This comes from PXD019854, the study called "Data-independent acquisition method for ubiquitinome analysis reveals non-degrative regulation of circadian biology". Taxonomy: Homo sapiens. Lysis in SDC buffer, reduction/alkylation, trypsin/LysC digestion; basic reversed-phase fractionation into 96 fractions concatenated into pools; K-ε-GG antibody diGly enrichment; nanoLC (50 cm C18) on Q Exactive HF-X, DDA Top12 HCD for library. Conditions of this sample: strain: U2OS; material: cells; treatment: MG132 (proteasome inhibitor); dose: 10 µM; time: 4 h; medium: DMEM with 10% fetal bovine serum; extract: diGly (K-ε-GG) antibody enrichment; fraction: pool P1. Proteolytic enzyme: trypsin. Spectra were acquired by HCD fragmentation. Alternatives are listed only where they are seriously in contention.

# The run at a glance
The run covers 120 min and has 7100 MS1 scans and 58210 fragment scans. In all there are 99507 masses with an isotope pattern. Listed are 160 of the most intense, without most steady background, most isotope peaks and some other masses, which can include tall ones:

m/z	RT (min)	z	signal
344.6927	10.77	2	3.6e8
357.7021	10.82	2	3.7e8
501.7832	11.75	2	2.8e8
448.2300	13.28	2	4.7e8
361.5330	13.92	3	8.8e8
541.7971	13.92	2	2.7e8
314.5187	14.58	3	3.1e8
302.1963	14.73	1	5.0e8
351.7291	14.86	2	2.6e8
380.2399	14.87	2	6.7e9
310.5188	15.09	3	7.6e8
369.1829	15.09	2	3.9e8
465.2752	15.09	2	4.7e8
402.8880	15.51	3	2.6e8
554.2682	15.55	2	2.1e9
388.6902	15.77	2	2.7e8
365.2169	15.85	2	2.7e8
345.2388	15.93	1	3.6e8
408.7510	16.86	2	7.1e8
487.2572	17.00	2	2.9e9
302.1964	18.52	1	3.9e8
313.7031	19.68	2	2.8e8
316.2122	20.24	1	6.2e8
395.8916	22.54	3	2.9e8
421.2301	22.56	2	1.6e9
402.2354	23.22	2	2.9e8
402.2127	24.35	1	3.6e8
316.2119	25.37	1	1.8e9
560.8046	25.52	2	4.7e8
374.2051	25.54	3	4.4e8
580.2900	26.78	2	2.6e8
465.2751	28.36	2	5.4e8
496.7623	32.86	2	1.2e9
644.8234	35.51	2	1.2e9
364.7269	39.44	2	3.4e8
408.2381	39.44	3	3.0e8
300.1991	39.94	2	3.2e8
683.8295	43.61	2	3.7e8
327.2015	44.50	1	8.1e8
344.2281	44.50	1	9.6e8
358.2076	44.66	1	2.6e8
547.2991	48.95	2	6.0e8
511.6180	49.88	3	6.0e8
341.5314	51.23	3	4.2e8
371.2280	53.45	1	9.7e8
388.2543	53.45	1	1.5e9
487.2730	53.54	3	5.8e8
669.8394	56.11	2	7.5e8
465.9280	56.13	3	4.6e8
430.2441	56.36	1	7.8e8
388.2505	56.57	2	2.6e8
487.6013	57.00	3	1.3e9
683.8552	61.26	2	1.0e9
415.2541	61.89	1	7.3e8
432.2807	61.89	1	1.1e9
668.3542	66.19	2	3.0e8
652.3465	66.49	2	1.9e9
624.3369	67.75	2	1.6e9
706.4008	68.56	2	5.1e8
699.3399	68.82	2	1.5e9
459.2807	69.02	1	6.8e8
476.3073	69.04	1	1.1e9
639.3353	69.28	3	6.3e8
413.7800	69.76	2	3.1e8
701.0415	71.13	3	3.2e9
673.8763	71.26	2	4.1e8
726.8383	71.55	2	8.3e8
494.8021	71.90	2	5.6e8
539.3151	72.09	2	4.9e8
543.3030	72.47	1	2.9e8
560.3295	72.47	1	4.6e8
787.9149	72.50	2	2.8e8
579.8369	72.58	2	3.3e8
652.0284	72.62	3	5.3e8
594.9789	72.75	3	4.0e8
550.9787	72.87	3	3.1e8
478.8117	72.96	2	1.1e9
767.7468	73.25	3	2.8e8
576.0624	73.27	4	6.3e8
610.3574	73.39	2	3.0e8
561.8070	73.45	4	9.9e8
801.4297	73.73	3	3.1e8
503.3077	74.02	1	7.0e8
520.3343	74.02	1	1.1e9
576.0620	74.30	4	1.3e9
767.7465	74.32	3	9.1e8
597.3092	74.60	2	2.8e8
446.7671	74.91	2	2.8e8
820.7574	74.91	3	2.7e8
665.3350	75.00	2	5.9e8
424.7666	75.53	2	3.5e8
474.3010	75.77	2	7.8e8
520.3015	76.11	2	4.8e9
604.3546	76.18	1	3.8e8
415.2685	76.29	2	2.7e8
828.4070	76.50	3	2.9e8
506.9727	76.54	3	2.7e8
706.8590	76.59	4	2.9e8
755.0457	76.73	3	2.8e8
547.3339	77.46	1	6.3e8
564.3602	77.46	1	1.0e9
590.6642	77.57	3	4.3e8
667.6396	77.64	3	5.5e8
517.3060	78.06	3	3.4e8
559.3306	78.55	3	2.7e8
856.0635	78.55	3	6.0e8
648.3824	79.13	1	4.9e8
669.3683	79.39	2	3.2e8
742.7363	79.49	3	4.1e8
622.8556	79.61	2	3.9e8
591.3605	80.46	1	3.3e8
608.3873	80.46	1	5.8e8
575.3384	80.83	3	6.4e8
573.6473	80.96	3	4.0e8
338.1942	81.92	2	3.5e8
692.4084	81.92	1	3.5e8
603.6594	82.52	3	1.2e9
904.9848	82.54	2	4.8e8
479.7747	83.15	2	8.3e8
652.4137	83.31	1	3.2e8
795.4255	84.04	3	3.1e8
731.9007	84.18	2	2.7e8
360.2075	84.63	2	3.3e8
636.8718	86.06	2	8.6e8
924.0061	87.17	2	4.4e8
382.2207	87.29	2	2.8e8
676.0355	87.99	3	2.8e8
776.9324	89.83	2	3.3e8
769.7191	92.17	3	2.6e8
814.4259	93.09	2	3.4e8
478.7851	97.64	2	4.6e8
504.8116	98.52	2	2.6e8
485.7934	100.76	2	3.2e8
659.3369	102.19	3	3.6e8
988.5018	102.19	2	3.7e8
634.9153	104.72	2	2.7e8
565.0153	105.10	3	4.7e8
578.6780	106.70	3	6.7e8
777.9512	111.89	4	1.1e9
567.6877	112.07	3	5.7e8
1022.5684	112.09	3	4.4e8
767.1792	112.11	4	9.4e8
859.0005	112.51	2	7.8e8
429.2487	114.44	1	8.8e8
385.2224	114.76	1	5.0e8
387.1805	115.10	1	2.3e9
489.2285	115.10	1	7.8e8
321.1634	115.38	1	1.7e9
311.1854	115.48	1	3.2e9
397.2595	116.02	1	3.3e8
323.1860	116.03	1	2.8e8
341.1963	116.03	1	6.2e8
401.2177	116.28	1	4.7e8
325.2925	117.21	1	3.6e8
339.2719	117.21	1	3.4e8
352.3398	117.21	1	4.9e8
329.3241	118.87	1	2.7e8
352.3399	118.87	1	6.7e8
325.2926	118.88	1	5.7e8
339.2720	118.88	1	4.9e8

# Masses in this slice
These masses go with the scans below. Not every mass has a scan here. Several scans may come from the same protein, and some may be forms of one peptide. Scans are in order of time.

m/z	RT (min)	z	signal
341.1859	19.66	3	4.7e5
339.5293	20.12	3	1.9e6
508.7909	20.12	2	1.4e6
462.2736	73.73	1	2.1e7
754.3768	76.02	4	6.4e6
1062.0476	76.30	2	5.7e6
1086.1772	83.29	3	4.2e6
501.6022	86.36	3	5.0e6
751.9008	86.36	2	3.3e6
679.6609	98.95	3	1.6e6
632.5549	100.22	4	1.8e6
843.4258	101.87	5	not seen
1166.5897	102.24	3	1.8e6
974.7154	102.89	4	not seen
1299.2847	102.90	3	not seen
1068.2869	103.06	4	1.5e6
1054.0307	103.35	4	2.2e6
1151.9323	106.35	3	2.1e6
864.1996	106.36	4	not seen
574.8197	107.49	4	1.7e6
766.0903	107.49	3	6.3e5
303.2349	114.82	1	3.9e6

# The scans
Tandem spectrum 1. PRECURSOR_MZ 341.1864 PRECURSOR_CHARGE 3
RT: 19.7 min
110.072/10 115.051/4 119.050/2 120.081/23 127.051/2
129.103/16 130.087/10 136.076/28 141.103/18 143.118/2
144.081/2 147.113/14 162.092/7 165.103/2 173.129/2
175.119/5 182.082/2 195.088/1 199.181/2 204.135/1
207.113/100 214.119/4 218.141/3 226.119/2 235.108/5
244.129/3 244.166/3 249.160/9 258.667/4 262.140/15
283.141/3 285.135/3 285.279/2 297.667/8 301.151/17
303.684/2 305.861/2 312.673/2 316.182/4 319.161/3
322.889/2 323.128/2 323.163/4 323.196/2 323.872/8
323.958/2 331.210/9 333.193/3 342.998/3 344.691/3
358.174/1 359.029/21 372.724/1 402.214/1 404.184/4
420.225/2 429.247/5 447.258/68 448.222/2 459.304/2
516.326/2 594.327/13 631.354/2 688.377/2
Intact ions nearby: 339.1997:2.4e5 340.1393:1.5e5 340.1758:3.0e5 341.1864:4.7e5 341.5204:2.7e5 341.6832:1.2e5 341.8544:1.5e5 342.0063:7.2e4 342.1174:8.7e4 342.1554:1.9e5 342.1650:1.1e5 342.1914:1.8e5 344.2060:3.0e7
Call: YLGDK(gg)GVR, 0.90
Peak assignments:
* 136.076 = Imm-Y
* 175.119 = y1
* 249.160 = a2
* 331.210 = y3
* 344.691 = y5++
* 688.377 = y5

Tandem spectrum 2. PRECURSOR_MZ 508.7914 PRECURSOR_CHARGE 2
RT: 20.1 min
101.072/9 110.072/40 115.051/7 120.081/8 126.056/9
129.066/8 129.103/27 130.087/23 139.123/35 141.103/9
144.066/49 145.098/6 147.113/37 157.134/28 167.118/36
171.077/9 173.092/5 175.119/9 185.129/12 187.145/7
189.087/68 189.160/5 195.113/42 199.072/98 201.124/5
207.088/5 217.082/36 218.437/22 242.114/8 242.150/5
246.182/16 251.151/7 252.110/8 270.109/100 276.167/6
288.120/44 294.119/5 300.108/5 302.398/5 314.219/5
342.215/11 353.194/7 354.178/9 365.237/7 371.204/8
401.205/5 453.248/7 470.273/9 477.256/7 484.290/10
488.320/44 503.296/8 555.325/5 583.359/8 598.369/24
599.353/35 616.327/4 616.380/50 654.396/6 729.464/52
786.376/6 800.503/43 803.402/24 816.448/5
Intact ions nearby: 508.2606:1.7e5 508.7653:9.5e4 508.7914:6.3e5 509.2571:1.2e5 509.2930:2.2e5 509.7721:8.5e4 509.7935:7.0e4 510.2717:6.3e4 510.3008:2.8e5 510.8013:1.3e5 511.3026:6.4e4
Call: DTALQK(gg)VK, 0.99
Peak assignments:
* 101.072 = Imm-Q
* 129.103 = y1-H2O
* 130.087 = y1-NH3
* 145.098 = int(TA-CO)
* 147.113 = y1
* 157.134 = int(AL-CO)
* 173.092 = int(TA)
* 185.129 = int(AL)
* 189.087 = a2
* 199.072 = b2-H2O
* 217.082 = b2
* 242.150 = int(LQ)
* 246.182 = y2
* 270.109 = b3-H2O
* 288.120 = b3
* 314.219 = int(K(gg)V-CO)
* 342.215 = int(K(gg)V)
* 365.237 = y5++
* 371.204 = int(QK(gg))
* 401.205 = b4
* 470.273 = int(QK(gg)V)
* 484.290 = int(LQK(gg))
* 488.320 = y3
* 555.325 = int(ALQK(gg))
* 583.359 = int(LQK(gg)V)
* 598.369 = y4-H2O
* 599.353 = y4-NH3
* 616.380 = y4
* 729.464 = y5
* 800.503 = y6

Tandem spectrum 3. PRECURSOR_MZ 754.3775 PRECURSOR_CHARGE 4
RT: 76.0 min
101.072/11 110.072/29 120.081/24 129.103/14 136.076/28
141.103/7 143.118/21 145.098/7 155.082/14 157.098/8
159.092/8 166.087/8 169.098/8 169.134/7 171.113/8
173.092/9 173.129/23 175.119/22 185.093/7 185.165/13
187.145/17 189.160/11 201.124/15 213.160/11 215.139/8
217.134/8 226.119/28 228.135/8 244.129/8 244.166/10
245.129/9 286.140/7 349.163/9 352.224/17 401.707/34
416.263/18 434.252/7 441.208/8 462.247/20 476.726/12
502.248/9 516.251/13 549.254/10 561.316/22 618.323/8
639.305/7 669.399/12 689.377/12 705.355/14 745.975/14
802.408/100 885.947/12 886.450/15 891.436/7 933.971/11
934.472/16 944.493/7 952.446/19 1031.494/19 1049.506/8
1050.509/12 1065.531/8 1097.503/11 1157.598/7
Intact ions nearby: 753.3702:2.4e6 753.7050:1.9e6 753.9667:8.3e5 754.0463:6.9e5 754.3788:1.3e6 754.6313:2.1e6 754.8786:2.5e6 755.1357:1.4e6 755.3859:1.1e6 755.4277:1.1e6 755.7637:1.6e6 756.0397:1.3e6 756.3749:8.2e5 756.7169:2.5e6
Call: (cam)-GPHLVQSDGTVPFWAHAGNAIPSSDQIR, 0.75 or GPH(cam)LVQSDGTVPFWAHAGNAIPSSDQIR, 0.15
Peak assignments, assuming the first:
* 101.072 = Imm-Q
* 110.072 = Imm-H
* 120.081 = Imm-F
* 157.098 = int(PS-CO)
* 159.092 = Imm-W
* 173.129 = int(TV-CO)
* 175.119 = y1
* 185.093 = int(PS)
* 185.165 = int(LV-CO)
* 201.124 = int(TV)
* 213.160 = int(LV)
* 217.134 = int(PF-CO)
* 228.135 = int(VQ)
* 245.129 = int(PF)
* 349.163 = b3
* 401.707 = y7++
* 416.263 = y3
* 434.252 = a4
* 462.247 = b4
* 502.248 = int(PFWA)
* 516.251 = b10-H2O++
* 561.316 = b5
* 618.323 = y5
* 639.305 = int(PFWAH)
* 689.377 = b6
* 705.355 = y6
* 802.408 = y7
* 891.436 = b8
* 933.971 = y17++
* 934.472 = y17++ isotope
* 1031.494 = b10-H2O
* 1049.506 = b10
* 1050.509 = b20++
* 1157.598 = y11

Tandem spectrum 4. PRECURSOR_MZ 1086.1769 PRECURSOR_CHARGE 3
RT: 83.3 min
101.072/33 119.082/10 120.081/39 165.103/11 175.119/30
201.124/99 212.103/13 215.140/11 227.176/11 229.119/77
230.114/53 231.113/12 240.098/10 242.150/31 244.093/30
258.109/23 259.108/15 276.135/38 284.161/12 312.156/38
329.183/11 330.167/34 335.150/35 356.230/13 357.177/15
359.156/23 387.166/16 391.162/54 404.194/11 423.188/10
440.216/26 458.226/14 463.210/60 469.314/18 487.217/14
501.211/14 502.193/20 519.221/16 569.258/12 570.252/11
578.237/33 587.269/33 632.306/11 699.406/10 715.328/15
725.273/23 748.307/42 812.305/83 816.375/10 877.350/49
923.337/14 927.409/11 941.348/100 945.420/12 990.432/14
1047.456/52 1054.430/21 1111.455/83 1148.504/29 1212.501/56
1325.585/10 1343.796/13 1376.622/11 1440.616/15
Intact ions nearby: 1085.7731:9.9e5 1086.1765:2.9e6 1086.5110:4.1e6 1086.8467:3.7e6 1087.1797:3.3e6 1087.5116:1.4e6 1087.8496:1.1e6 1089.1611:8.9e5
Call: DLTQEQTEK(gg)LLQFQDLTGIESM(ox)DQC(cam)R, 0.99
Peak assignments:
* 101.072 = Imm-Q
* 120.081 = Imm-F
* 175.119 = y1
* 201.124 = a2
* 212.103 = int(TQ-H2O)
* 215.140 = int(LT)
* 227.176 = int(LL)
* 229.119 = b2
* 230.114 = int(TQ)
* 240.098 = int(QE-H2O)
* 242.150 = int(LQ)
* 244.093 = int(QD)
* 258.109 = int(QE)
* 276.135 = int(QF)
* 312.156 = b3-H2O
* 330.167 = b3
* 335.150 = y2
* 356.230 = int(K(gg)L)
* 357.177 = int(QDL)
* 359.156 = int(TQE)
* 391.162 = int(FQD)
* 404.194 = int(QFQ)
* 440.216 = b4-H2O
* 458.226 = b4
* 463.210 = y3
* 469.314 = int(K(gg)LL)
* 487.217 = int(TQEQ)
* 519.221 = int(QFQD)
* 569.258 = b5-H2O
* 578.237 = y4
* 587.269 = b5
* 715.328 = b6
* 725.273 = y5
* 748.307 = y6-CH4SO
* 812.305 = y6
* 816.375 = b7
* 877.350 = y7-CH4SO
* 923.337 = y7-H2O
* 927.409 = b8-H2O
* 941.348 = y7
* 945.420 = b8
* 990.432 = y8-CH4SO
* 1047.456 = y9-CH4SO
* 1054.430 = y8
* 1111.455 = y9
* 1148.504 = y10-CH4SO
* 1212.501 = y10
* 1325.585 = y11
* 1376.622 = y12-CH4SO
* 1440.616 = y12

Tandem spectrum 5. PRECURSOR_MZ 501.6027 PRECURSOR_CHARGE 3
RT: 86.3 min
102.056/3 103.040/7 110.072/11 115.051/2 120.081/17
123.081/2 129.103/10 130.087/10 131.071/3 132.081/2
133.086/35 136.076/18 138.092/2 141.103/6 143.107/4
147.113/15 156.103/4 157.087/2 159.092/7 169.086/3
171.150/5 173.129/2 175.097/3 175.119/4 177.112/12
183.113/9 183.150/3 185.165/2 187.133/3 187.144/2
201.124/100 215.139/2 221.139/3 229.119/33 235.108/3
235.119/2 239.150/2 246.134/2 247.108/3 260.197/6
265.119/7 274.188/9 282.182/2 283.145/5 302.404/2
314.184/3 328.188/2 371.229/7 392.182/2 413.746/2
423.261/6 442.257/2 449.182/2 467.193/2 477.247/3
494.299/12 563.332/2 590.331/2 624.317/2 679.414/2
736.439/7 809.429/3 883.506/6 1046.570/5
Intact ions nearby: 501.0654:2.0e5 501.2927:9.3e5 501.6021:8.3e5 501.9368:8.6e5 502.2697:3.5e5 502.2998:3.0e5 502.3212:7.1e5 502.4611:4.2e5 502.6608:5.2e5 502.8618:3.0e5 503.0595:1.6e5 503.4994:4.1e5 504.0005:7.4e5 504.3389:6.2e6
Call: DLVEYFK(gg)AYIK, 0.99
Peak assignments:
* 102.056 = Imm-E
* 120.081 = Imm-F
* 129.103 = y1-H2O
* 130.087 = y1-NH3
* 136.076 = Imm-Y
* 147.113 = y1
* 201.124 = a2
* 229.119 = b2
* 235.108 = int(AY)
* 260.197 = y2
* 314.184 = int(K(gg)A)
* 328.188 = b3
* 392.182 = int(VEY)
* 423.261 = y3
* 442.257 = y6++
* 477.247 = int(K(gg)AY)
* 494.299 = y4
* 590.331 = int(K(gg)AYI)
* 624.317 = int(YFK(gg)A)
* 736.439 = y5
* 883.506 = y6
* 1046.570 = y7

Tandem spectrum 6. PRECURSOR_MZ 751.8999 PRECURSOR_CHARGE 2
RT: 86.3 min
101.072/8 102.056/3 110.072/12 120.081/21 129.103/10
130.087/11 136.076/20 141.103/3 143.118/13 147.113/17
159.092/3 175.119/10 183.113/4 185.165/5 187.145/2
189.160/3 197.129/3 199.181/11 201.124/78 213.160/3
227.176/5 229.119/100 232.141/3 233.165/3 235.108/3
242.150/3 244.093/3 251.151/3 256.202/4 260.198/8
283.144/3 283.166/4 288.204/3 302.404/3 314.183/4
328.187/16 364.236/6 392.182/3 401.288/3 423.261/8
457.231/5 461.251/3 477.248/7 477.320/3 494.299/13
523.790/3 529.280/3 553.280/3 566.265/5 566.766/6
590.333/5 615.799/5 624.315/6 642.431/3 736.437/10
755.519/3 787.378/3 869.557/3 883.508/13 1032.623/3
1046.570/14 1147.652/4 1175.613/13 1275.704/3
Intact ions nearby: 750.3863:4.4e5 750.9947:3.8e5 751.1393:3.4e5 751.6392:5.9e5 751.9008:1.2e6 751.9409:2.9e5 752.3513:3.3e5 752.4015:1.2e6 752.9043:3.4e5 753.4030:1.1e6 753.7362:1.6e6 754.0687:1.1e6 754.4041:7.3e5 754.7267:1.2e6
Same neutral mass as scan 5, in a different charge state and at about the same time. Recurring here: scan 5's b3, y1, y2, y3, y4, y5, y6 and y7.
Call: DLVEYFK(gg)AYIK, 0.99
Peak assignments:
* 102.056 = Imm-E
* 120.081 = Imm-F
* 129.103 = y1-H2O
* 130.087 = y1-NH3
* 136.076 = Imm-Y
* 147.113 = y1
* 185.165 = int(LV-CO)
* 201.124 = a2
* 213.160 = int(LV)
* 229.119 = b2
* 235.108 = int(AY)
* 260.198 = y2
* 314.183 = int(K(gg)A)
* 328.187 = b3
* 392.182 = int(VEY)
* 423.261 = y3
* 457.231 = b4
* 461.251 = int(FK(gg)A)
* 477.248 = int(K(gg)AY)
* 494.299 = y4
* 523.790 = y7++
* 553.280 = int(YFK(gg))
* 590.333 = int(K(gg)AYI)
* 624.315 = int(YFK(gg)A)
* 736.437 = y5
* 883.508 = y6
* 1046.570 = y7
* 1175.613 = y8

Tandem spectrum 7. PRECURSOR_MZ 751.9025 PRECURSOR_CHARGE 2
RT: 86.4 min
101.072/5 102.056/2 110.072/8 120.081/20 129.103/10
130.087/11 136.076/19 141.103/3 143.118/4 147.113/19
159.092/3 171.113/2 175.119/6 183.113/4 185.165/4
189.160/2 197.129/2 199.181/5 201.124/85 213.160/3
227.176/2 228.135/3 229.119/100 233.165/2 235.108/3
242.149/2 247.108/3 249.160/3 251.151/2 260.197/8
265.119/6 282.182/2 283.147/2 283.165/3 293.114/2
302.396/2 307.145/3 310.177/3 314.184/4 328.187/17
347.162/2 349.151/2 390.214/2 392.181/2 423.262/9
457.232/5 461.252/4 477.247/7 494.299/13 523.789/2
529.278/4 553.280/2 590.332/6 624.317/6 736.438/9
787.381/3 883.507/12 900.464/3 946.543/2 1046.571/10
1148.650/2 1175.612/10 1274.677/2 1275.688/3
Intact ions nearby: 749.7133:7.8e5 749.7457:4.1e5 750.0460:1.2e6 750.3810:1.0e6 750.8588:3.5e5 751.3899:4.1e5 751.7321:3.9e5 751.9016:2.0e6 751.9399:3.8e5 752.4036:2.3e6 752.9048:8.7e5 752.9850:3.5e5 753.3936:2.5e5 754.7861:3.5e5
Same neutral mass as scan 5, in a different charge state and at about the same time. Recurring here: scan 5's b3, y1, y2, y3, y4, y5, y6 and y7.
Call: DLVEYFK(gg)AYIK, 0.99
Peak assignments:
* 102.056 = Imm-E
* 120.081 = Imm-F
* 129.103 = y1-H2O
* 130.087 = y1-NH3
* 136.076 = Imm-Y
* 147.113 = y1
* 185.165 = int(LV-CO)
* 201.124 = a2
* 213.160 = int(LV)
* 229.119 = b2
* 235.108 = int(AY)
* 260.197 = y2
* 265.119 = int(EY-CO)
* 293.114 = int(EY)
* 310.177 = b3-H2O
* 314.184 = int(K(gg)A)
* 328.187 = b3
* 390.214 = int(FK(gg))
* 392.181 = int(VEY)
* 423.262 = y3
* 457.232 = b4
* 461.252 = int(FK(gg)A)
* 477.247 = int(K(gg)AY)
* 494.299 = y4
* 523.789 = y7++
* 553.280 = int(YFK(gg))
* 590.332 = int(K(gg)AYI)
* 624.317 = int(YFK(gg)A)
* 736.438 = y5
* 883.507 = y6
* 1046.571 = y7
* 1175.612 = y8
* 1274.677 = y9
* 1275.688 = y9 isotope

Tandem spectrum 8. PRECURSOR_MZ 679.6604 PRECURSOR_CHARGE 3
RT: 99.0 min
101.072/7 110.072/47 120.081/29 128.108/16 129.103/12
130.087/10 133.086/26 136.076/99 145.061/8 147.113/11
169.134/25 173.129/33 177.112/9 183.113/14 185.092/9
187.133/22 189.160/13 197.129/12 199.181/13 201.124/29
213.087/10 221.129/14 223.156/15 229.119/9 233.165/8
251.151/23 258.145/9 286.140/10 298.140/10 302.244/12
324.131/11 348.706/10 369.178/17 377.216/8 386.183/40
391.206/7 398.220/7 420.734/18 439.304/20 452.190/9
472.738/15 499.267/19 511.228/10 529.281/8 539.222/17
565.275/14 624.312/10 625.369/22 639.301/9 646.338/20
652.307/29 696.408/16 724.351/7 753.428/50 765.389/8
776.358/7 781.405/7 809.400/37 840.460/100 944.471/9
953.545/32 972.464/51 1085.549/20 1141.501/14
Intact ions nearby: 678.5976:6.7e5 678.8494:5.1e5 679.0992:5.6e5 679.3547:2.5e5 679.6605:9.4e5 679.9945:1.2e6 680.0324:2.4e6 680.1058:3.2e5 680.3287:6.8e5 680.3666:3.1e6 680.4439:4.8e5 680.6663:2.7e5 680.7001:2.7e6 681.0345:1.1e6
Call: VTDPVGDIVSFMHSFEEK, 0.90
Peak assignments:
* 110.072 = Imm-H
* 120.081 = Imm-F
* 129.103 = y1-H2O
* 130.087 = y1-NH3
* 147.113 = y1
* 173.129 = a2
* 183.113 = b2-H2O
* 201.124 = b2
* 258.145 = y2-H2O
* 298.140 = b3-H2O
* 639.301 = y5
* 776.358 = y6
* 1141.501 = y9

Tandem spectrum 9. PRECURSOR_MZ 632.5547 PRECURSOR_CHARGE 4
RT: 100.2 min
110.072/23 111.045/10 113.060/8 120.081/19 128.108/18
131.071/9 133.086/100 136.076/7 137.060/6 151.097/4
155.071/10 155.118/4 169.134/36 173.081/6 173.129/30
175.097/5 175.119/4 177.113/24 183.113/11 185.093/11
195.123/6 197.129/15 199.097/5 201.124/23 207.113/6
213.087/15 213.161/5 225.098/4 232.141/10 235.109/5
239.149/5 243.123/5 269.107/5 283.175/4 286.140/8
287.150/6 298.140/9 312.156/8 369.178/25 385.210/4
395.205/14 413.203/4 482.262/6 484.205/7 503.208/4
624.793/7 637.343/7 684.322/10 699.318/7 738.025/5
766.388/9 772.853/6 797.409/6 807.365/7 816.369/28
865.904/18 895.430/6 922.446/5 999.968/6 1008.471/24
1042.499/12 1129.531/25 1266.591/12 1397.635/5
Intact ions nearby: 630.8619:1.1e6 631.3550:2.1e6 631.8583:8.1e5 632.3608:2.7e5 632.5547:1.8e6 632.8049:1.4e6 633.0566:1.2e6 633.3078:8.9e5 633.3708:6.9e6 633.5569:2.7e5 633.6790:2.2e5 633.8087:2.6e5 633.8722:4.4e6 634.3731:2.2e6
Against scan 8, the neutral mass is about 490.23 Da heavier. The peaks in common include that scan's b2. Shifted by that mass: scan 8's y1 to 637.343 (y4 here), y5 to 1129.531 (y8 here), y6 to 1266.591 (y9 here).
Call: VTDPVGDIVSFMHSFEEK(gg)YGR, 0.99
Peak assignments:
* 110.072 = Imm-H
* 120.081 = Imm-F
* 136.076 = Imm-Y
* 169.134 = int(PV-CO)
* 173.129 = a2
* 175.119 = y1
* 183.113 = b2-H2O
* 185.093 = int(DP-CO)
* 197.129 = int(PV)
* 201.124 = b2
* 207.113 = int(SF-CO)
* 213.087 = int(DP)
* 213.161 = int(IV)
* 225.098 = int(HS)
* 232.141 = y2
* 235.109 = int(SF)
* 269.107 = int(MH)
* 286.140 = int(GDI)
* 298.140 = b3-H2O
* 312.156 = int(DPV)
* 369.178 = int(DPVG)
* 385.210 = a4
* 395.205 = y3
* 413.203 = b4
* 482.262 = int(PVGDI)
* 503.208 = int(SFMH)
* 624.793 = y9-H2O++
* 637.343 = y4
* 684.322 = b7
* 699.318 = y10++
* 738.025 = y18+++
* 766.388 = y5
* 772.853 = y11++
* 797.409 = b8
* 807.365 = y12-H2O++
* 816.369 = y12++
* 865.904 = y13++
* 895.430 = y6
* 922.446 = y14++
* 1008.471 = y16++
* 1042.499 = y7
* 1129.531 = y8
* 1266.591 = y9
* 1397.635 = y10

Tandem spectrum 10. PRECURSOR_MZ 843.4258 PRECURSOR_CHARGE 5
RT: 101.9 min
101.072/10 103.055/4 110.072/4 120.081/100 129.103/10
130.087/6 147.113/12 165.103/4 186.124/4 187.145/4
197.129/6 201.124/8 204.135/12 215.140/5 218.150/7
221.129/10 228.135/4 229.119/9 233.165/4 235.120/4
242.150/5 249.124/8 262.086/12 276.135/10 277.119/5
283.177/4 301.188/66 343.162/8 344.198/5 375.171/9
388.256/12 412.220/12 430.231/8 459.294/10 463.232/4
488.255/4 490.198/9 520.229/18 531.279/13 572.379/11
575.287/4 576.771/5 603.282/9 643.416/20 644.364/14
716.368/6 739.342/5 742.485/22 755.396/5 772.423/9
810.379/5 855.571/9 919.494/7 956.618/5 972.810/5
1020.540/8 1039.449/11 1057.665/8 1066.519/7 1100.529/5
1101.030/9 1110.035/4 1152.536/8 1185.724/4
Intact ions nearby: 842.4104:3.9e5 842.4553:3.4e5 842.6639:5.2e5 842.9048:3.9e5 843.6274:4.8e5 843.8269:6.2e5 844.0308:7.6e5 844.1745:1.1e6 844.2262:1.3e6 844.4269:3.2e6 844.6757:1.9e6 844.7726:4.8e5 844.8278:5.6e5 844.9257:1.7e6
Call: VENM(ox)IIPAQGHFGISAATGGLADDHDVLSFLTFQLTEPGK, 0.90
Peak assignments:
* 101.072 = Imm-Q
* 110.072 = Imm-H
* 120.081 = Imm-F
* 129.103 = y1-H2O
* 130.087 = y1-NH3
* 147.113 = y1
* 186.124 = y2-H2O
* 187.145 = int(LT-CO)
* 197.129 = int(LT-H2O)
* 201.124 = a2
* 204.135 = y2
* 215.140 = int(LT)
* 221.129 = int(TF-CO)
* 228.135 = int(GGL)
* 229.119 = b2
* 242.150 = int(QL)
* 249.124 = int(TF)
* 262.086 = int(NM(ox))
* 276.135 = int(FQ)
* 283.177 = y3-H2O
* 301.188 = y3
* 343.162 = b3
* 375.171 = int(NM(ox)I)
* 412.220 = y4-H2O
* 430.231 = y4
* 488.255 = int(NM(ox)II)
* 490.198 = b4
* 531.279 = y5
* 575.287 = a5
* 603.282 = b5
* 644.364 = y6
* 716.368 = b6
* 755.396 = y7-NH3
* 772.423 = y7
* 919.494 = y8
* 1020.540 = y9

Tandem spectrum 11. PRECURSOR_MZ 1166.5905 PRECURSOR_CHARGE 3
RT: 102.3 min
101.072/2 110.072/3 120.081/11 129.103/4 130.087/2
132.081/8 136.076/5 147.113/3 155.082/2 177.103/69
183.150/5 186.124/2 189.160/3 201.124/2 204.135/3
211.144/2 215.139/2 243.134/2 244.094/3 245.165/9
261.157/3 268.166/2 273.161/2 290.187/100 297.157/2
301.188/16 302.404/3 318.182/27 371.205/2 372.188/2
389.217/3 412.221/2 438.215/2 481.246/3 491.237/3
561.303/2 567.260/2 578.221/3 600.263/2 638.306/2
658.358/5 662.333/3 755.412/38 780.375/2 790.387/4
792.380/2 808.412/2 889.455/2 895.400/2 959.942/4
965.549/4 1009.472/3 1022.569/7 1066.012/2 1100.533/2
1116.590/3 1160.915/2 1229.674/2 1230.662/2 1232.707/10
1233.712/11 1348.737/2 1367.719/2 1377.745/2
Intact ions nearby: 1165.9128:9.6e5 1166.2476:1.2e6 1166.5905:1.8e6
Against scan 10, this peptide measures about 715.34 Da lighter. Recurring here: scan 10's y1, y2 and y3.
Call: PAQGHFGISAATGGLADDHDVLSFLTFQLTEPGK, 0.90
Peak assignments:
* 101.072 = Imm-Q
* 110.072 = Imm-H
* 120.081 = Imm-F
* 129.103 = y1-H2O
* 130.087 = y1-NH3
* 147.113 = y1
* 186.124 = y2-H2O
* 204.135 = y2
* 297.157 = b3
* 301.188 = y3
* 412.221 = y4-H2O
* 491.237 = b5
* 638.306 = b6
* 808.412 = b8
* 959.942 = b20++
* 1009.472 = b21++
* 1066.012 = b22++
* 1100.533 = b23-H2O++
* 1116.590 = y10-NH3
* 1160.915 = p-NH3+++
* 1367.719 = y12

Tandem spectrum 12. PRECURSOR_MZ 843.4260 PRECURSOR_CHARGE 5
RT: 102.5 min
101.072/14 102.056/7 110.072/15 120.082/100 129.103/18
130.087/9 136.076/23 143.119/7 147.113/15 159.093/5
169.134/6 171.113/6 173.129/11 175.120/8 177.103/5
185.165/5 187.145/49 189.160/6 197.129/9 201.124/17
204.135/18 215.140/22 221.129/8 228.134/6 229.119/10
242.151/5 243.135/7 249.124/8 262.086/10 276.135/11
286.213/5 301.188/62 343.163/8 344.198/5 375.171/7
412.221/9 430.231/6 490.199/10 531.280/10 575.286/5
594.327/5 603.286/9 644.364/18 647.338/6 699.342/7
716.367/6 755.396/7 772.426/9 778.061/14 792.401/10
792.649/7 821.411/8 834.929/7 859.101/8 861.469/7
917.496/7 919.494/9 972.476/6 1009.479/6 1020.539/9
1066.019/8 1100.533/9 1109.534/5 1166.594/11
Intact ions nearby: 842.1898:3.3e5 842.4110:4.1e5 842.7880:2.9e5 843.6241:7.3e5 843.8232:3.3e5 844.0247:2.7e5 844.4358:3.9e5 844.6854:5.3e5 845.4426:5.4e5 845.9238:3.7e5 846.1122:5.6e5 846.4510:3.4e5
Same precursor as scan 10. Shared peaks include scan 10's y2, y3, y4, y5, y6, y7, y8 and y9.
Call: VENM(ox)IIPAQGHFGISAATGGLADDHDVLSFLTFQLTEPGK, 0.90
Peak assignments:
* 101.072 = Imm-Q
* 102.056 = Imm-E
* 110.072 = Imm-H
* 120.082 = Imm-F
* 129.103 = y1-H2O
* 130.087 = y1-NH3
* 143.119 = int(GI-CO)
* 147.113 = y1
* 171.113 = int(GI)
* 187.145 = int(LT-CO)
* 197.129 = int(LT-H2O)
* 201.124 = a2
* 204.135 = y2
* 215.140 = int(LT)
* 221.129 = int(TF-CO)
* 228.134 = int(GGL)
* 229.119 = b2
* 242.151 = int(QL)
* 249.124 = int(TF)
* 262.086 = int(NM(ox))
* 276.135 = int(FQ)
* 301.188 = y3
* 343.163 = b3
* 375.171 = int(NM(ox)I)
* 412.221 = y4-H2O
* 430.231 = y4
* 490.199 = b4
* 531.280 = y5
* 575.286 = a5
* 603.286 = b5
* 644.364 = y6
* 699.342 = b6-NH3
* 716.367 = b6
* 755.396 = y7-NH3
* 772.426 = y7
* 919.494 = y8
* 1020.539 = y9
* 1166.594 = y34+++

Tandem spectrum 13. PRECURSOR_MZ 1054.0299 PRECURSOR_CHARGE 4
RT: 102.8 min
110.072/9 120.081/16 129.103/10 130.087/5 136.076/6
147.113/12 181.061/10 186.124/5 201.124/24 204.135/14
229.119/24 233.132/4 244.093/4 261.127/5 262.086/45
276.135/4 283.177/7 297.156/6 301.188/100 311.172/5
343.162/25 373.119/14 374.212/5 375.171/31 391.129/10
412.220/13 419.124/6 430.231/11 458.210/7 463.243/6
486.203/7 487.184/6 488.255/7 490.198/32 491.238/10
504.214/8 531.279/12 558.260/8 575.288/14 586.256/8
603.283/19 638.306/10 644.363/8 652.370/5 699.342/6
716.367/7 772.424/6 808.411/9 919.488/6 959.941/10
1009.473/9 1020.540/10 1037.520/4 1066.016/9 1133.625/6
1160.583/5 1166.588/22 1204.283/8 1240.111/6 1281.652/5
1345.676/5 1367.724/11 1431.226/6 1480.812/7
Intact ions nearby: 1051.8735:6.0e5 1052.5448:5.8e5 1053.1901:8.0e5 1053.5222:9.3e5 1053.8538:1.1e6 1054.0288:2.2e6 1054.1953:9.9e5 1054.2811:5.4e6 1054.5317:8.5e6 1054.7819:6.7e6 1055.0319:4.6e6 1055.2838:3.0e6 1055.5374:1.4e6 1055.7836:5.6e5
The same neutral mass as scan 10, in a different charge state. Shared peaks include that scan's y2, y3, y4, y5, y6, y7, y8 and y9.
Call: VENM(ox)IIPAQGHFGISAATGGLADDHDVLSFLTFQLTEPGK, 0.90
Peak assignments:
* 110.072 = Imm-H
* 120.081 = Imm-F
* 129.103 = y1-H2O
* 130.087 = y1-NH3
* 147.113 = y1
* 186.124 = y2-H2O
* 201.124 = a2
* 204.135 = y2
* 229.119 = b2
* 233.132 = int(M(ox)I-CO)
* 244.093 = int(EN)
* 261.127 = int(M(ox)I)
* 262.086 = int(NM(ox))
* 276.135 = int(FQ)
* 283.177 = y3-H2O
* 297.156 = int(PAQ)
* 301.188 = y3
* 343.162 = b3
* 373.119 = int(ENM(ox)-H2O)
* 374.212 = int(M(ox)II)
* 375.171 = int(NM(ox)I)
* 391.129 = int(ENM(ox))
* 412.220 = y4-H2O
* 430.231 = y4
* 488.255 = int(NM(ox)II)
* 490.198 = b4
* 491.238 = int(PAQGH)
* 504.214 = int(ENM(ox)I)
* 531.279 = y5
* 575.288 = a5
* 586.256 = b5-NH3
* 603.283 = b5
* 638.306 = int(PAQGHF)
* 644.363 = y6
* 652.370 = b6-CH4SO
* 699.342 = b6-NH3
* 716.367 = b6
* 772.424 = y7
* 919.488 = y8
* 1020.540 = y9
* 1133.625 = y10
* 1166.588 = y34+++
* 1204.283 = y35+++
* 1345.676 = y26++
* 1367.724 = y12
* 1480.812 = y13

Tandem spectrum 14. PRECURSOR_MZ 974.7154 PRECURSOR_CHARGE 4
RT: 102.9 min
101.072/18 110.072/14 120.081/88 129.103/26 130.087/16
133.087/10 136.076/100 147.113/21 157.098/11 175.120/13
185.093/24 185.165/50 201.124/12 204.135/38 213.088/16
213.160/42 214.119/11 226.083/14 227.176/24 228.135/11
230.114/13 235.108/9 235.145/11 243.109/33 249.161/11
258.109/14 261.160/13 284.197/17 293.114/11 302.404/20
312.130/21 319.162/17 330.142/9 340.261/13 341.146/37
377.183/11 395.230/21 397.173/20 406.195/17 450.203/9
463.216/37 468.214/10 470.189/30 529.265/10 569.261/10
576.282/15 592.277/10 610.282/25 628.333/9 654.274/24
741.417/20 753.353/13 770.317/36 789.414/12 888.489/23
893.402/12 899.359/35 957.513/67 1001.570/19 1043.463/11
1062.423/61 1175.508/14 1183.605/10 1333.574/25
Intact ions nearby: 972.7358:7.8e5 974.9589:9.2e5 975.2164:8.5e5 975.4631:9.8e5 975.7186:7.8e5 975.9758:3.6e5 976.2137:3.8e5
Call: LVASEQLFIYVNQSFAPSPDQEVGTLYEC(cam)FGSDGK, 0.99
Peak assignments:
* 101.072 = Imm-Q
* 120.081 = Imm-F
* 129.103 = y1-H2O
* 130.087 = y1-NH3
* 136.076 = Imm-Y
* 147.113 = y1
* 157.098 = int(VG)
* 185.093 = int(PS)
* 185.165 = a2
* 204.135 = y2
* 213.088 = int(PD)
* 213.160 = b2
* 214.119 = int(VN)
* 230.114 = int(EQ-CO)
* 235.108 = int(SF)
* 243.109 = int(NQ)
* 258.109 = int(EQ)
* 261.160 = int(LF)
* 284.197 = b3
* 293.114 = int(YE)
* 312.130 = int(NQS-H2O)
* 319.162 = y3
* 330.142 = int(NQS)
* 341.146 = int(PDQ)
* 377.183 = int(YVN)
* 397.173 = int(PSPD)
* 406.195 = y4
* 463.216 = y5
* 470.189 = int(PDQE)
* 569.261 = int(PDQEV)
* 592.277 = y6-H2O
* 610.282 = y6
* 628.333 = b6
* 654.274 = int(PSPDQE)
* 741.417 = b7
* 770.317 = y7
* 888.489 = b8
* 899.359 = y8
* 1001.570 = b9
* 1043.463 = y19++
* 1062.423 = y9
* 1175.508 = y10
* 1333.574 = y12

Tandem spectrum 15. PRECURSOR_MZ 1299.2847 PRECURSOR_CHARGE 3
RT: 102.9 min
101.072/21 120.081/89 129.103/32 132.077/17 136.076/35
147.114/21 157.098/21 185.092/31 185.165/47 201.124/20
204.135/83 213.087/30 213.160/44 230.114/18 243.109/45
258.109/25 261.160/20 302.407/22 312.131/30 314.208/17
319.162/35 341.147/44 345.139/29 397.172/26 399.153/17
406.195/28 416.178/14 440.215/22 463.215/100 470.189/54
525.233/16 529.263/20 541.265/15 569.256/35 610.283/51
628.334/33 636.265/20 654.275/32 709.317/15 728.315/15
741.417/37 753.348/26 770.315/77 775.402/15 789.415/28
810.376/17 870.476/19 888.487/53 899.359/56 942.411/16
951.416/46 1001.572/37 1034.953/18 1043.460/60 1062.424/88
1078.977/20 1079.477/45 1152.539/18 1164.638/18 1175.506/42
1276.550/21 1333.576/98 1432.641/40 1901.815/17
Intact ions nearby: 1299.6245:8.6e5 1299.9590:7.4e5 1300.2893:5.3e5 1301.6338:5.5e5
Same neutral mass as scan 14, in a different charge state and at about the same time. Shared peaks include that scan's y5, y6, y7, y8, y9, y10, y12 and y19++.
Call: LVASEQLFIYVNQSFAPSPDQEVGTLYEC(cam)FGSDGK, 0.99
Peak assignments:
* 101.072 = Imm-Q
* 120.081 = Imm-F
* 129.103 = y1-H2O
* 136.076 = Imm-Y
* 147.114 = y1
* 157.098 = int(VG)
* 185.092 = int(PS)
* 185.165 = a2
* 204.135 = y2
* 213.087 = int(PD)
* 213.160 = b2
* 230.114 = int(EQ-CO)
* 243.109 = int(NQ)
* 258.109 = int(EQ)
* 261.160 = int(LF)
* 319.162 = y3
* 341.147 = int(PDQ)
* 345.139 = int(SEQ)
* 397.172 = int(PSPD)
* 406.195 = y4
* 416.178 = int(ASEQ)
* 463.215 = y5
* 470.189 = int(PDQE)
* 525.233 = int(PSPDQ)
* 569.256 = int(PDQEV)
* 610.283 = y6
* 628.334 = b6
* 654.275 = int(PSPDQE)
* 741.417 = b7
* 770.315 = y7
* 870.476 = b8-H2O
* 888.487 = b8
* 899.359 = y8
* 942.411 = y17-H2O++
* 951.416 = y17++
* 1001.572 = b9
* 1034.953 = y19-NH3++
* 1043.460 = y19++
* 1062.424 = y9
* 1078.977 = y20++
* 1079.477 = y20++ isotope
* 1164.638 = b10
* 1175.506 = y10
* 1276.550 = y11
* 1333.576 = y12
* 1432.641 = y13
* 1901.815 = y17

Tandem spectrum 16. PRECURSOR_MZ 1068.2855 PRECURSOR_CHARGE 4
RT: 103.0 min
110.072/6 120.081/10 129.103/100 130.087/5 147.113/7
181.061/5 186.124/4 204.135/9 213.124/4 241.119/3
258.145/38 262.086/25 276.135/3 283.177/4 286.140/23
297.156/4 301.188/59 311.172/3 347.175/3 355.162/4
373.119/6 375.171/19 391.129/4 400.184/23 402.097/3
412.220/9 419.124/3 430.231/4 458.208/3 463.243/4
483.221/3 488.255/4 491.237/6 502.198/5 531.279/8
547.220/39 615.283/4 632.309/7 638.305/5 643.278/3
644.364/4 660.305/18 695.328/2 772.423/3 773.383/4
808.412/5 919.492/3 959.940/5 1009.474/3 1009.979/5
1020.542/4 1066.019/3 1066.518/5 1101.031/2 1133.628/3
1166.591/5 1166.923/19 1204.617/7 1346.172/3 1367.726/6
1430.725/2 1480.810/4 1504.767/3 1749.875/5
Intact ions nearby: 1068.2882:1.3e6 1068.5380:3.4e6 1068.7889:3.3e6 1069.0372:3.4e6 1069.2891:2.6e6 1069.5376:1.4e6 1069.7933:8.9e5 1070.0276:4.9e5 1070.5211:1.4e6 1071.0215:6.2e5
Call: (cam)-VENM(ox)IIPAQGHFGISAATGGLADDHDVLSFLTFQLTEPGK, 0.40
Peak assignments:
* 110.072 = Imm-H
* 120.081 = Imm-F
* 129.103 = a1
* 130.087 = y1-NH3
* 147.113 = y1
* 186.124 = y2-H2O
* 204.135 = y2
* 258.145 = a2
* 262.086 = int(NM(ox))
* 276.135 = int(FQ)
* 283.177 = y3-H2O
* 286.140 = b2
* 297.156 = int(PAQ)
* 301.188 = y3
* 373.119 = int(ENM(ox)-H2O)
* 375.171 = int(NM(ox)I)
* 391.129 = int(ENM(ox))
* 400.184 = b3
* 412.220 = y4-H2O
* 430.231 = y4
* 483.221 = b4-CH4SO
* 488.255 = int(NM(ox)II)
* 491.237 = int(PAQGH)
* 531.279 = y5
* 547.220 = b4
* 632.309 = b11++
* 638.305 = int(PAQGHF)
* 643.278 = b5-NH3
* 644.364 = y6
* 660.305 = b5
* 772.423 = y7
* 773.383 = b6
* 919.492 = y8
* 1020.542 = y9
* 1133.628 = y10
* 1166.591 = y34+++
* 1166.923 = y34+++ isotope
* 1367.726 = y12
* 1430.725 = y28++
* 1480.810 = y13
* 1749.875 = b33++

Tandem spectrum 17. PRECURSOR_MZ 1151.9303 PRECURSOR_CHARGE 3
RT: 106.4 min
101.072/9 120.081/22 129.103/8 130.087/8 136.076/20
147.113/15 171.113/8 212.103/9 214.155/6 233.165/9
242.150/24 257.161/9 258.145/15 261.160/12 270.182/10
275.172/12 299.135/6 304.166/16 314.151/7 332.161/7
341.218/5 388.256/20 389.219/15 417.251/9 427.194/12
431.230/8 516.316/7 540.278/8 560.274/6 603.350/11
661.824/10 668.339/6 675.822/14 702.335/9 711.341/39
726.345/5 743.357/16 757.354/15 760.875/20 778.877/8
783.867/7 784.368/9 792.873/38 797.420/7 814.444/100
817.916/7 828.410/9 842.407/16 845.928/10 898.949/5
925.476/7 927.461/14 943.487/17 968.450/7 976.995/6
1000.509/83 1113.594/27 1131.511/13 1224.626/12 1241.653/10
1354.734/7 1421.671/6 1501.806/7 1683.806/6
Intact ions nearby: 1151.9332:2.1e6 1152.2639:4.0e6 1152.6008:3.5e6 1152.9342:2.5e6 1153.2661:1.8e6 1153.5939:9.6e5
Call: YPSFVEAAHEPDGLAVLGVFLQIGEPNSQLQK, 0.99
Peak assignments:
* 101.072 = Imm-Q
* 120.081 = Imm-F
* 129.103 = y1-H2O
* 130.087 = y1-NH3
* 136.076 = Imm-Y
* 147.113 = y1
* 171.113 = int(GL)
* 212.103 = int(PN)
* 214.155 = int(LQ-CO)
* 233.165 = int(FL-CO)
* 242.150 = int(LQ)
* 257.161 = y2-H2O
* 258.145 = y2-NH3
* 261.160 = int(FL)
* 270.182 = int(VLG)
* 275.172 = y2
* 299.135 = int(PNS)
* 304.166 = int(GVF)
* 314.151 = int(PSF-H2O)
* 332.161 = int(PSF)
* 341.218 = int(GLAV)
* 388.256 = y3
* 389.219 = int(FLQ)
* 417.251 = int(LGVF)
* 427.194 = int(PNSQ)
* 431.230 = int(PSFV)
* 516.316 = y4
* 540.278 = int(PNSQL)
* 560.274 = int(PSFVE)
* 603.350 = y5
* 668.339 = int(PNSQLQ)
* 757.354 = b14++
* 783.867 = b15-H2O++
* 784.368 = b15-H2O++ isotope
* 792.873 = b15++
* 797.420 = y7-NH3
* 814.444 = y7
* 842.407 = b16++
* 898.949 = b17++
* 925.476 = y8-H2O
* 927.461 = b18++
* 943.487 = y8
* 976.995 = b19++
* 1000.509 = y9
* 1113.594 = y10
* 1131.511 = b10
* 1224.626 = y11-NH3
* 1241.653 = y11
* 1354.734 = y12
* 1501.806 = y13
* 1683.806 = b16

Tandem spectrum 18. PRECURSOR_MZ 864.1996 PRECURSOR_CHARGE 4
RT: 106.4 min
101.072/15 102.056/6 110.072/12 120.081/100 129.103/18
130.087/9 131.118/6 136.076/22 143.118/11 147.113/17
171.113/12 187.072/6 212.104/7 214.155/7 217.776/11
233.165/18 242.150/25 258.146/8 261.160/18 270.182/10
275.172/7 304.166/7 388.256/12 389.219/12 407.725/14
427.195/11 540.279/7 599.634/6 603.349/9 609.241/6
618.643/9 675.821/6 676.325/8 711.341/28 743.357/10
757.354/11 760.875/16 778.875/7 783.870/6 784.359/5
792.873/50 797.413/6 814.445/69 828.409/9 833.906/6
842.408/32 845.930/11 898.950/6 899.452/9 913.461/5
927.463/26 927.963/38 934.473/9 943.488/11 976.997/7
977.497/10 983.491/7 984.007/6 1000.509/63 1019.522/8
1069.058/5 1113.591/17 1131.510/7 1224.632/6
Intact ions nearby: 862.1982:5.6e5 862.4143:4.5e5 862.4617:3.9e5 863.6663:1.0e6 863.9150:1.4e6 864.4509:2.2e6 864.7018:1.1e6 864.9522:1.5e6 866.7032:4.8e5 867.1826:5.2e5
Same neutral mass as scan 17, in a different charge state and at about the same time. Recurring here: that scan's y1, y2, y3, y5, y7, y8, y9 and y10.
Call: YPSFVEAAHEPDGLAVLGVFLQIGEPNSQLQK, 0.90
Peak assignments:
* 101.072 = Imm-Q
* 102.056 = Imm-E
* 110.072 = Imm-H
* 120.081 = Imm-F
* 129.103 = y1-H2O
* 130.087 = y1-NH3
* 136.076 = Imm-Y
* 143.118 = int(GL-CO)
* 147.113 = y1
* 171.113 = int(GL)
* 187.072 = int(GE)
* 212.104 = int(PN)
* 214.155 = int(LQ-CO)
* 233.165 = int(FL-CO)
* 242.150 = int(LQ)
* 258.146 = y2-NH3
* 261.160 = int(FL)
* 270.182 = int(VLG)
* 275.172 = y2
* 304.166 = int(GVF)
* 388.256 = y3
* 389.219 = int(FLQ)
* 407.725 = y7++
* 427.195 = int(PNSQ)
* 540.279 = int(PNSQL)
* 603.349 = y5
* 757.354 = b14++
* 783.870 = b15-H2O++
* 792.873 = b15++
* 797.413 = y7-NH3
* 814.445 = y7
* 842.408 = b16++
* 898.950 = b17++
* 899.452 = b17++ isotope
* 927.463 = b18++
* 927.963 = b18++ isotope
* 943.488 = y8
* 976.997 = b19++
* 977.497 = b19++ isotope
* 983.491 = y9-NH3
* 1000.509 = y9
* 1113.591 = y10
* 1131.510 = b10
* 1224.632 = y11-NH3

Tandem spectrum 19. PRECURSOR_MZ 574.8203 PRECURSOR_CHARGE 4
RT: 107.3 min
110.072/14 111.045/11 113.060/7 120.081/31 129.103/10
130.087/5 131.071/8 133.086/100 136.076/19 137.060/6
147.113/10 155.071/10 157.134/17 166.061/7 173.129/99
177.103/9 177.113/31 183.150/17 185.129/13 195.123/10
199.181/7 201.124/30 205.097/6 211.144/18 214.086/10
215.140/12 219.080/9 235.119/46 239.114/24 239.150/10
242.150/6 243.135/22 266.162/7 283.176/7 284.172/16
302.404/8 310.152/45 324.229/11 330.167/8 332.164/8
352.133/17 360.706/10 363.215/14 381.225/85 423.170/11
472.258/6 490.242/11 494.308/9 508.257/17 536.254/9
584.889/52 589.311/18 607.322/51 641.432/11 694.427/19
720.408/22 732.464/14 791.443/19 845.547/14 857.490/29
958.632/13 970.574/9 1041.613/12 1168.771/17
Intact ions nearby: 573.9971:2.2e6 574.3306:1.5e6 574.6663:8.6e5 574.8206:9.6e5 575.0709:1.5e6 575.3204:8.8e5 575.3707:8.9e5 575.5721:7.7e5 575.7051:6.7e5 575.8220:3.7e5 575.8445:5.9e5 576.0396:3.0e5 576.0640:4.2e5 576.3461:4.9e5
Call: THAPTVLALGFM(ox)ALYSLLPHK, 0.99
Peak assignments:
* 110.072 = Imm-H
* 120.081 = Imm-F
* 129.103 = y1-H2O
* 130.087 = y1-NH3
* 136.076 = Imm-Y
* 147.113 = y1
* 239.114 = b2
* 242.150 = int(ALG)
* 266.162 = y2-H2O
* 284.172 = y2
* 310.152 = b3
* 324.229 = int(LLP)
* 332.164 = int(M(ox)AL)
* 352.133 = int(GFM(ox))
* 360.706 = b7++
* 363.215 = y3-H2O
* 381.225 = y3
* 423.170 = int(GFM(ox)A)
* 490.242 = b5-H2O
* 494.308 = y4
* 508.257 = b5
* 589.311 = b6-H2O
* 607.322 = b6
* 694.427 = y6
* 720.408 = b7
* 791.443 = b8
* 857.490 = y7
* 970.574 = y8
* 1041.613 = y9

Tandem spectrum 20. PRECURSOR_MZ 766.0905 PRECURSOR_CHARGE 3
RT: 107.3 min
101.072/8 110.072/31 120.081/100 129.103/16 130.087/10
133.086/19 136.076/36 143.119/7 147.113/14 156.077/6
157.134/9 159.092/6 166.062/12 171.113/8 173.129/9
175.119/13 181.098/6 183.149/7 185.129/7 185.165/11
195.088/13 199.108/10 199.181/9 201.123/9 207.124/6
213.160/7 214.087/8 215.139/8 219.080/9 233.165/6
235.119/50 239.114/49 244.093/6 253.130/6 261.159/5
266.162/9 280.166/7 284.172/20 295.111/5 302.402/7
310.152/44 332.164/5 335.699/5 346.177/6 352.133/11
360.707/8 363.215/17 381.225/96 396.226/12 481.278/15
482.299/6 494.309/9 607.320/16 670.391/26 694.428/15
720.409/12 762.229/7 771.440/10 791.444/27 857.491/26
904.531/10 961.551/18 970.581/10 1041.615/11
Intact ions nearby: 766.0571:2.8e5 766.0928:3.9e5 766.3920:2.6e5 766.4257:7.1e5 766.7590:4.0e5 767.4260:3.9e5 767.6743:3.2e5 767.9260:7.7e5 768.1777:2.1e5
The same neutral mass as scan 19, in a different charge state and at about the same time. Shared peaks include scan 19's y1, y2, y3, y4, y6, y7, y8 and y9.
Call: THAPTVLALGFM(ox)ALYSLLPHK, 0.99
Peak assignments:
* 110.072 = Imm-H
* 120.081 = Imm-F
* 129.103 = y1-H2O
* 130.087 = y1-NH3
* 136.076 = Imm-Y
* 143.119 = int(LG-CO)
* 147.113 = y1
* 157.134 = int(LA-CO)
* 171.113 = int(LG)
* 173.129 = int(TV-CO)
* 181.098 = int(PT-H2O)
* 185.129 = int(LA)
* 185.165 = int(VL-CO)
* 199.108 = int(PT)
* 201.123 = int(TV)
* 207.124 = int(PH-CO)
* 213.160 = int(VL)
* 219.080 = int(M(ox)A)
* 235.119 = int(PH)
* 239.114 = b2
* 266.162 = y2-H2O
* 284.172 = y2
* 295.111 = int(FM(ox))
* 310.152 = b3
* 332.164 = int(M(ox)AL)
* 352.133 = int(GFM(ox))
* 360.707 = b7++
* 363.215 = y3-H2O
* 381.225 = y3
* 396.226 = b8++
* 481.278 = b10++
* 482.299 = int(PTVLA)
* 494.309 = y4
* 607.320 = b6
* 694.428 = y6
* 720.409 = b7
* 791.444 = b8
* 857.491 = y7
* 904.531 = b9
* 961.551 = b10
* 970.581 = y8
* 1041.615 = y9

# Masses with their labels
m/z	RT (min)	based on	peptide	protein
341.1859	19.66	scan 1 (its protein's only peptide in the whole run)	YLGDK(gg)GVR	PHOSPHO2 (rests on one peptide)
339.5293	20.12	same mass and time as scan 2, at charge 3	DTALQK(gg)VK	WDR59
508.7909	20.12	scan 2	DTALQK(gg)VK	WDR59
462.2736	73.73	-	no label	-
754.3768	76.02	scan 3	(cam)-GPHLVQSDGTVPFWAHAGNAIPSSDQIR (site uncertain)	LMAN1
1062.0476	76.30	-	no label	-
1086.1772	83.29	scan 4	DLTQEQTEK(gg)LLQFQDLTGIESM(ox)DQC(cam)R	FAF2
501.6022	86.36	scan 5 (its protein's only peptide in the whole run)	DLVEYFK(gg)AYIK	ATL2 (rests on one peptide)
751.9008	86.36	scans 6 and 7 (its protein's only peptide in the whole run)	DLVEYFK(gg)AYIK	ATL2 (rests on one peptide)
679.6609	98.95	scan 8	VTDPVGDIVSFMHSFEEK	FAF2
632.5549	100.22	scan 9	VTDPVGDIVSFMHSFEEK(gg)YGR	FAF2
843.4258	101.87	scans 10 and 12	VENM(ox)IIPAQGHFGISAATGGLADDHDVLSFLTFQLTEPGK	LMAN1
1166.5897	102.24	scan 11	PAQGHFGISAATGGLADDHDVLSFLTFQLTEPGK	LMAN1
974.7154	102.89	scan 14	LVASEQLFIYVNQSFAPSPDQEVGTLYEC(cam)FGSDGK	ATG12
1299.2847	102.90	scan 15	LVASEQLFIYVNQSFAPSPDQEVGTLYEC(cam)FGSDGK	ATG12
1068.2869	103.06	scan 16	(cam)-VENM(ox)IIPAQGHFGISAATGGLADDHDVLSFLTFQLTEPGK (only a guess)	LMAN1, if the peptide is right
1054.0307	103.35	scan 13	VENM(ox)IIPAQGHFGISAATGGLADDHDVLSFLTFQLTEPGK	LMAN1
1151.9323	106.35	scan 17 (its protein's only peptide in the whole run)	YPSFVEAAHEPDGLAVLGVFLQIGEPNSQLQK	CA13 (rests on one peptide)
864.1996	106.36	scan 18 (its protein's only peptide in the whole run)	YPSFVEAAHEPDGLAVLGVFLQIGEPNSQLQK	CA13 (rests on one peptide)
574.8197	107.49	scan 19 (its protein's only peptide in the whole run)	THAPTVLALGFM(ox)ALYSLLPHK	ALG12 (rests on one peptide)
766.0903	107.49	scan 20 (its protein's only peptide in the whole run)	THAPTVLALGFM(ox)ALYSLLPHK	ALG12 (rests on one peptide)
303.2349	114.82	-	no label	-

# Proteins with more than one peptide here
- Scans 3, 10, 11, 12 and 13: 3 peptides of Protein ERGIC-53 (LMAN1, P49257). These scans cover residues 54-81 and 233-272 of its 510 residues. Scan 16 may belong here too.
- Scans 4, 8 and 9: 3 peptides of FAS-associated factor 2 (FAF2, Q96CS3). These scans cover residues 8-33 and 129-149 of its 445 residues.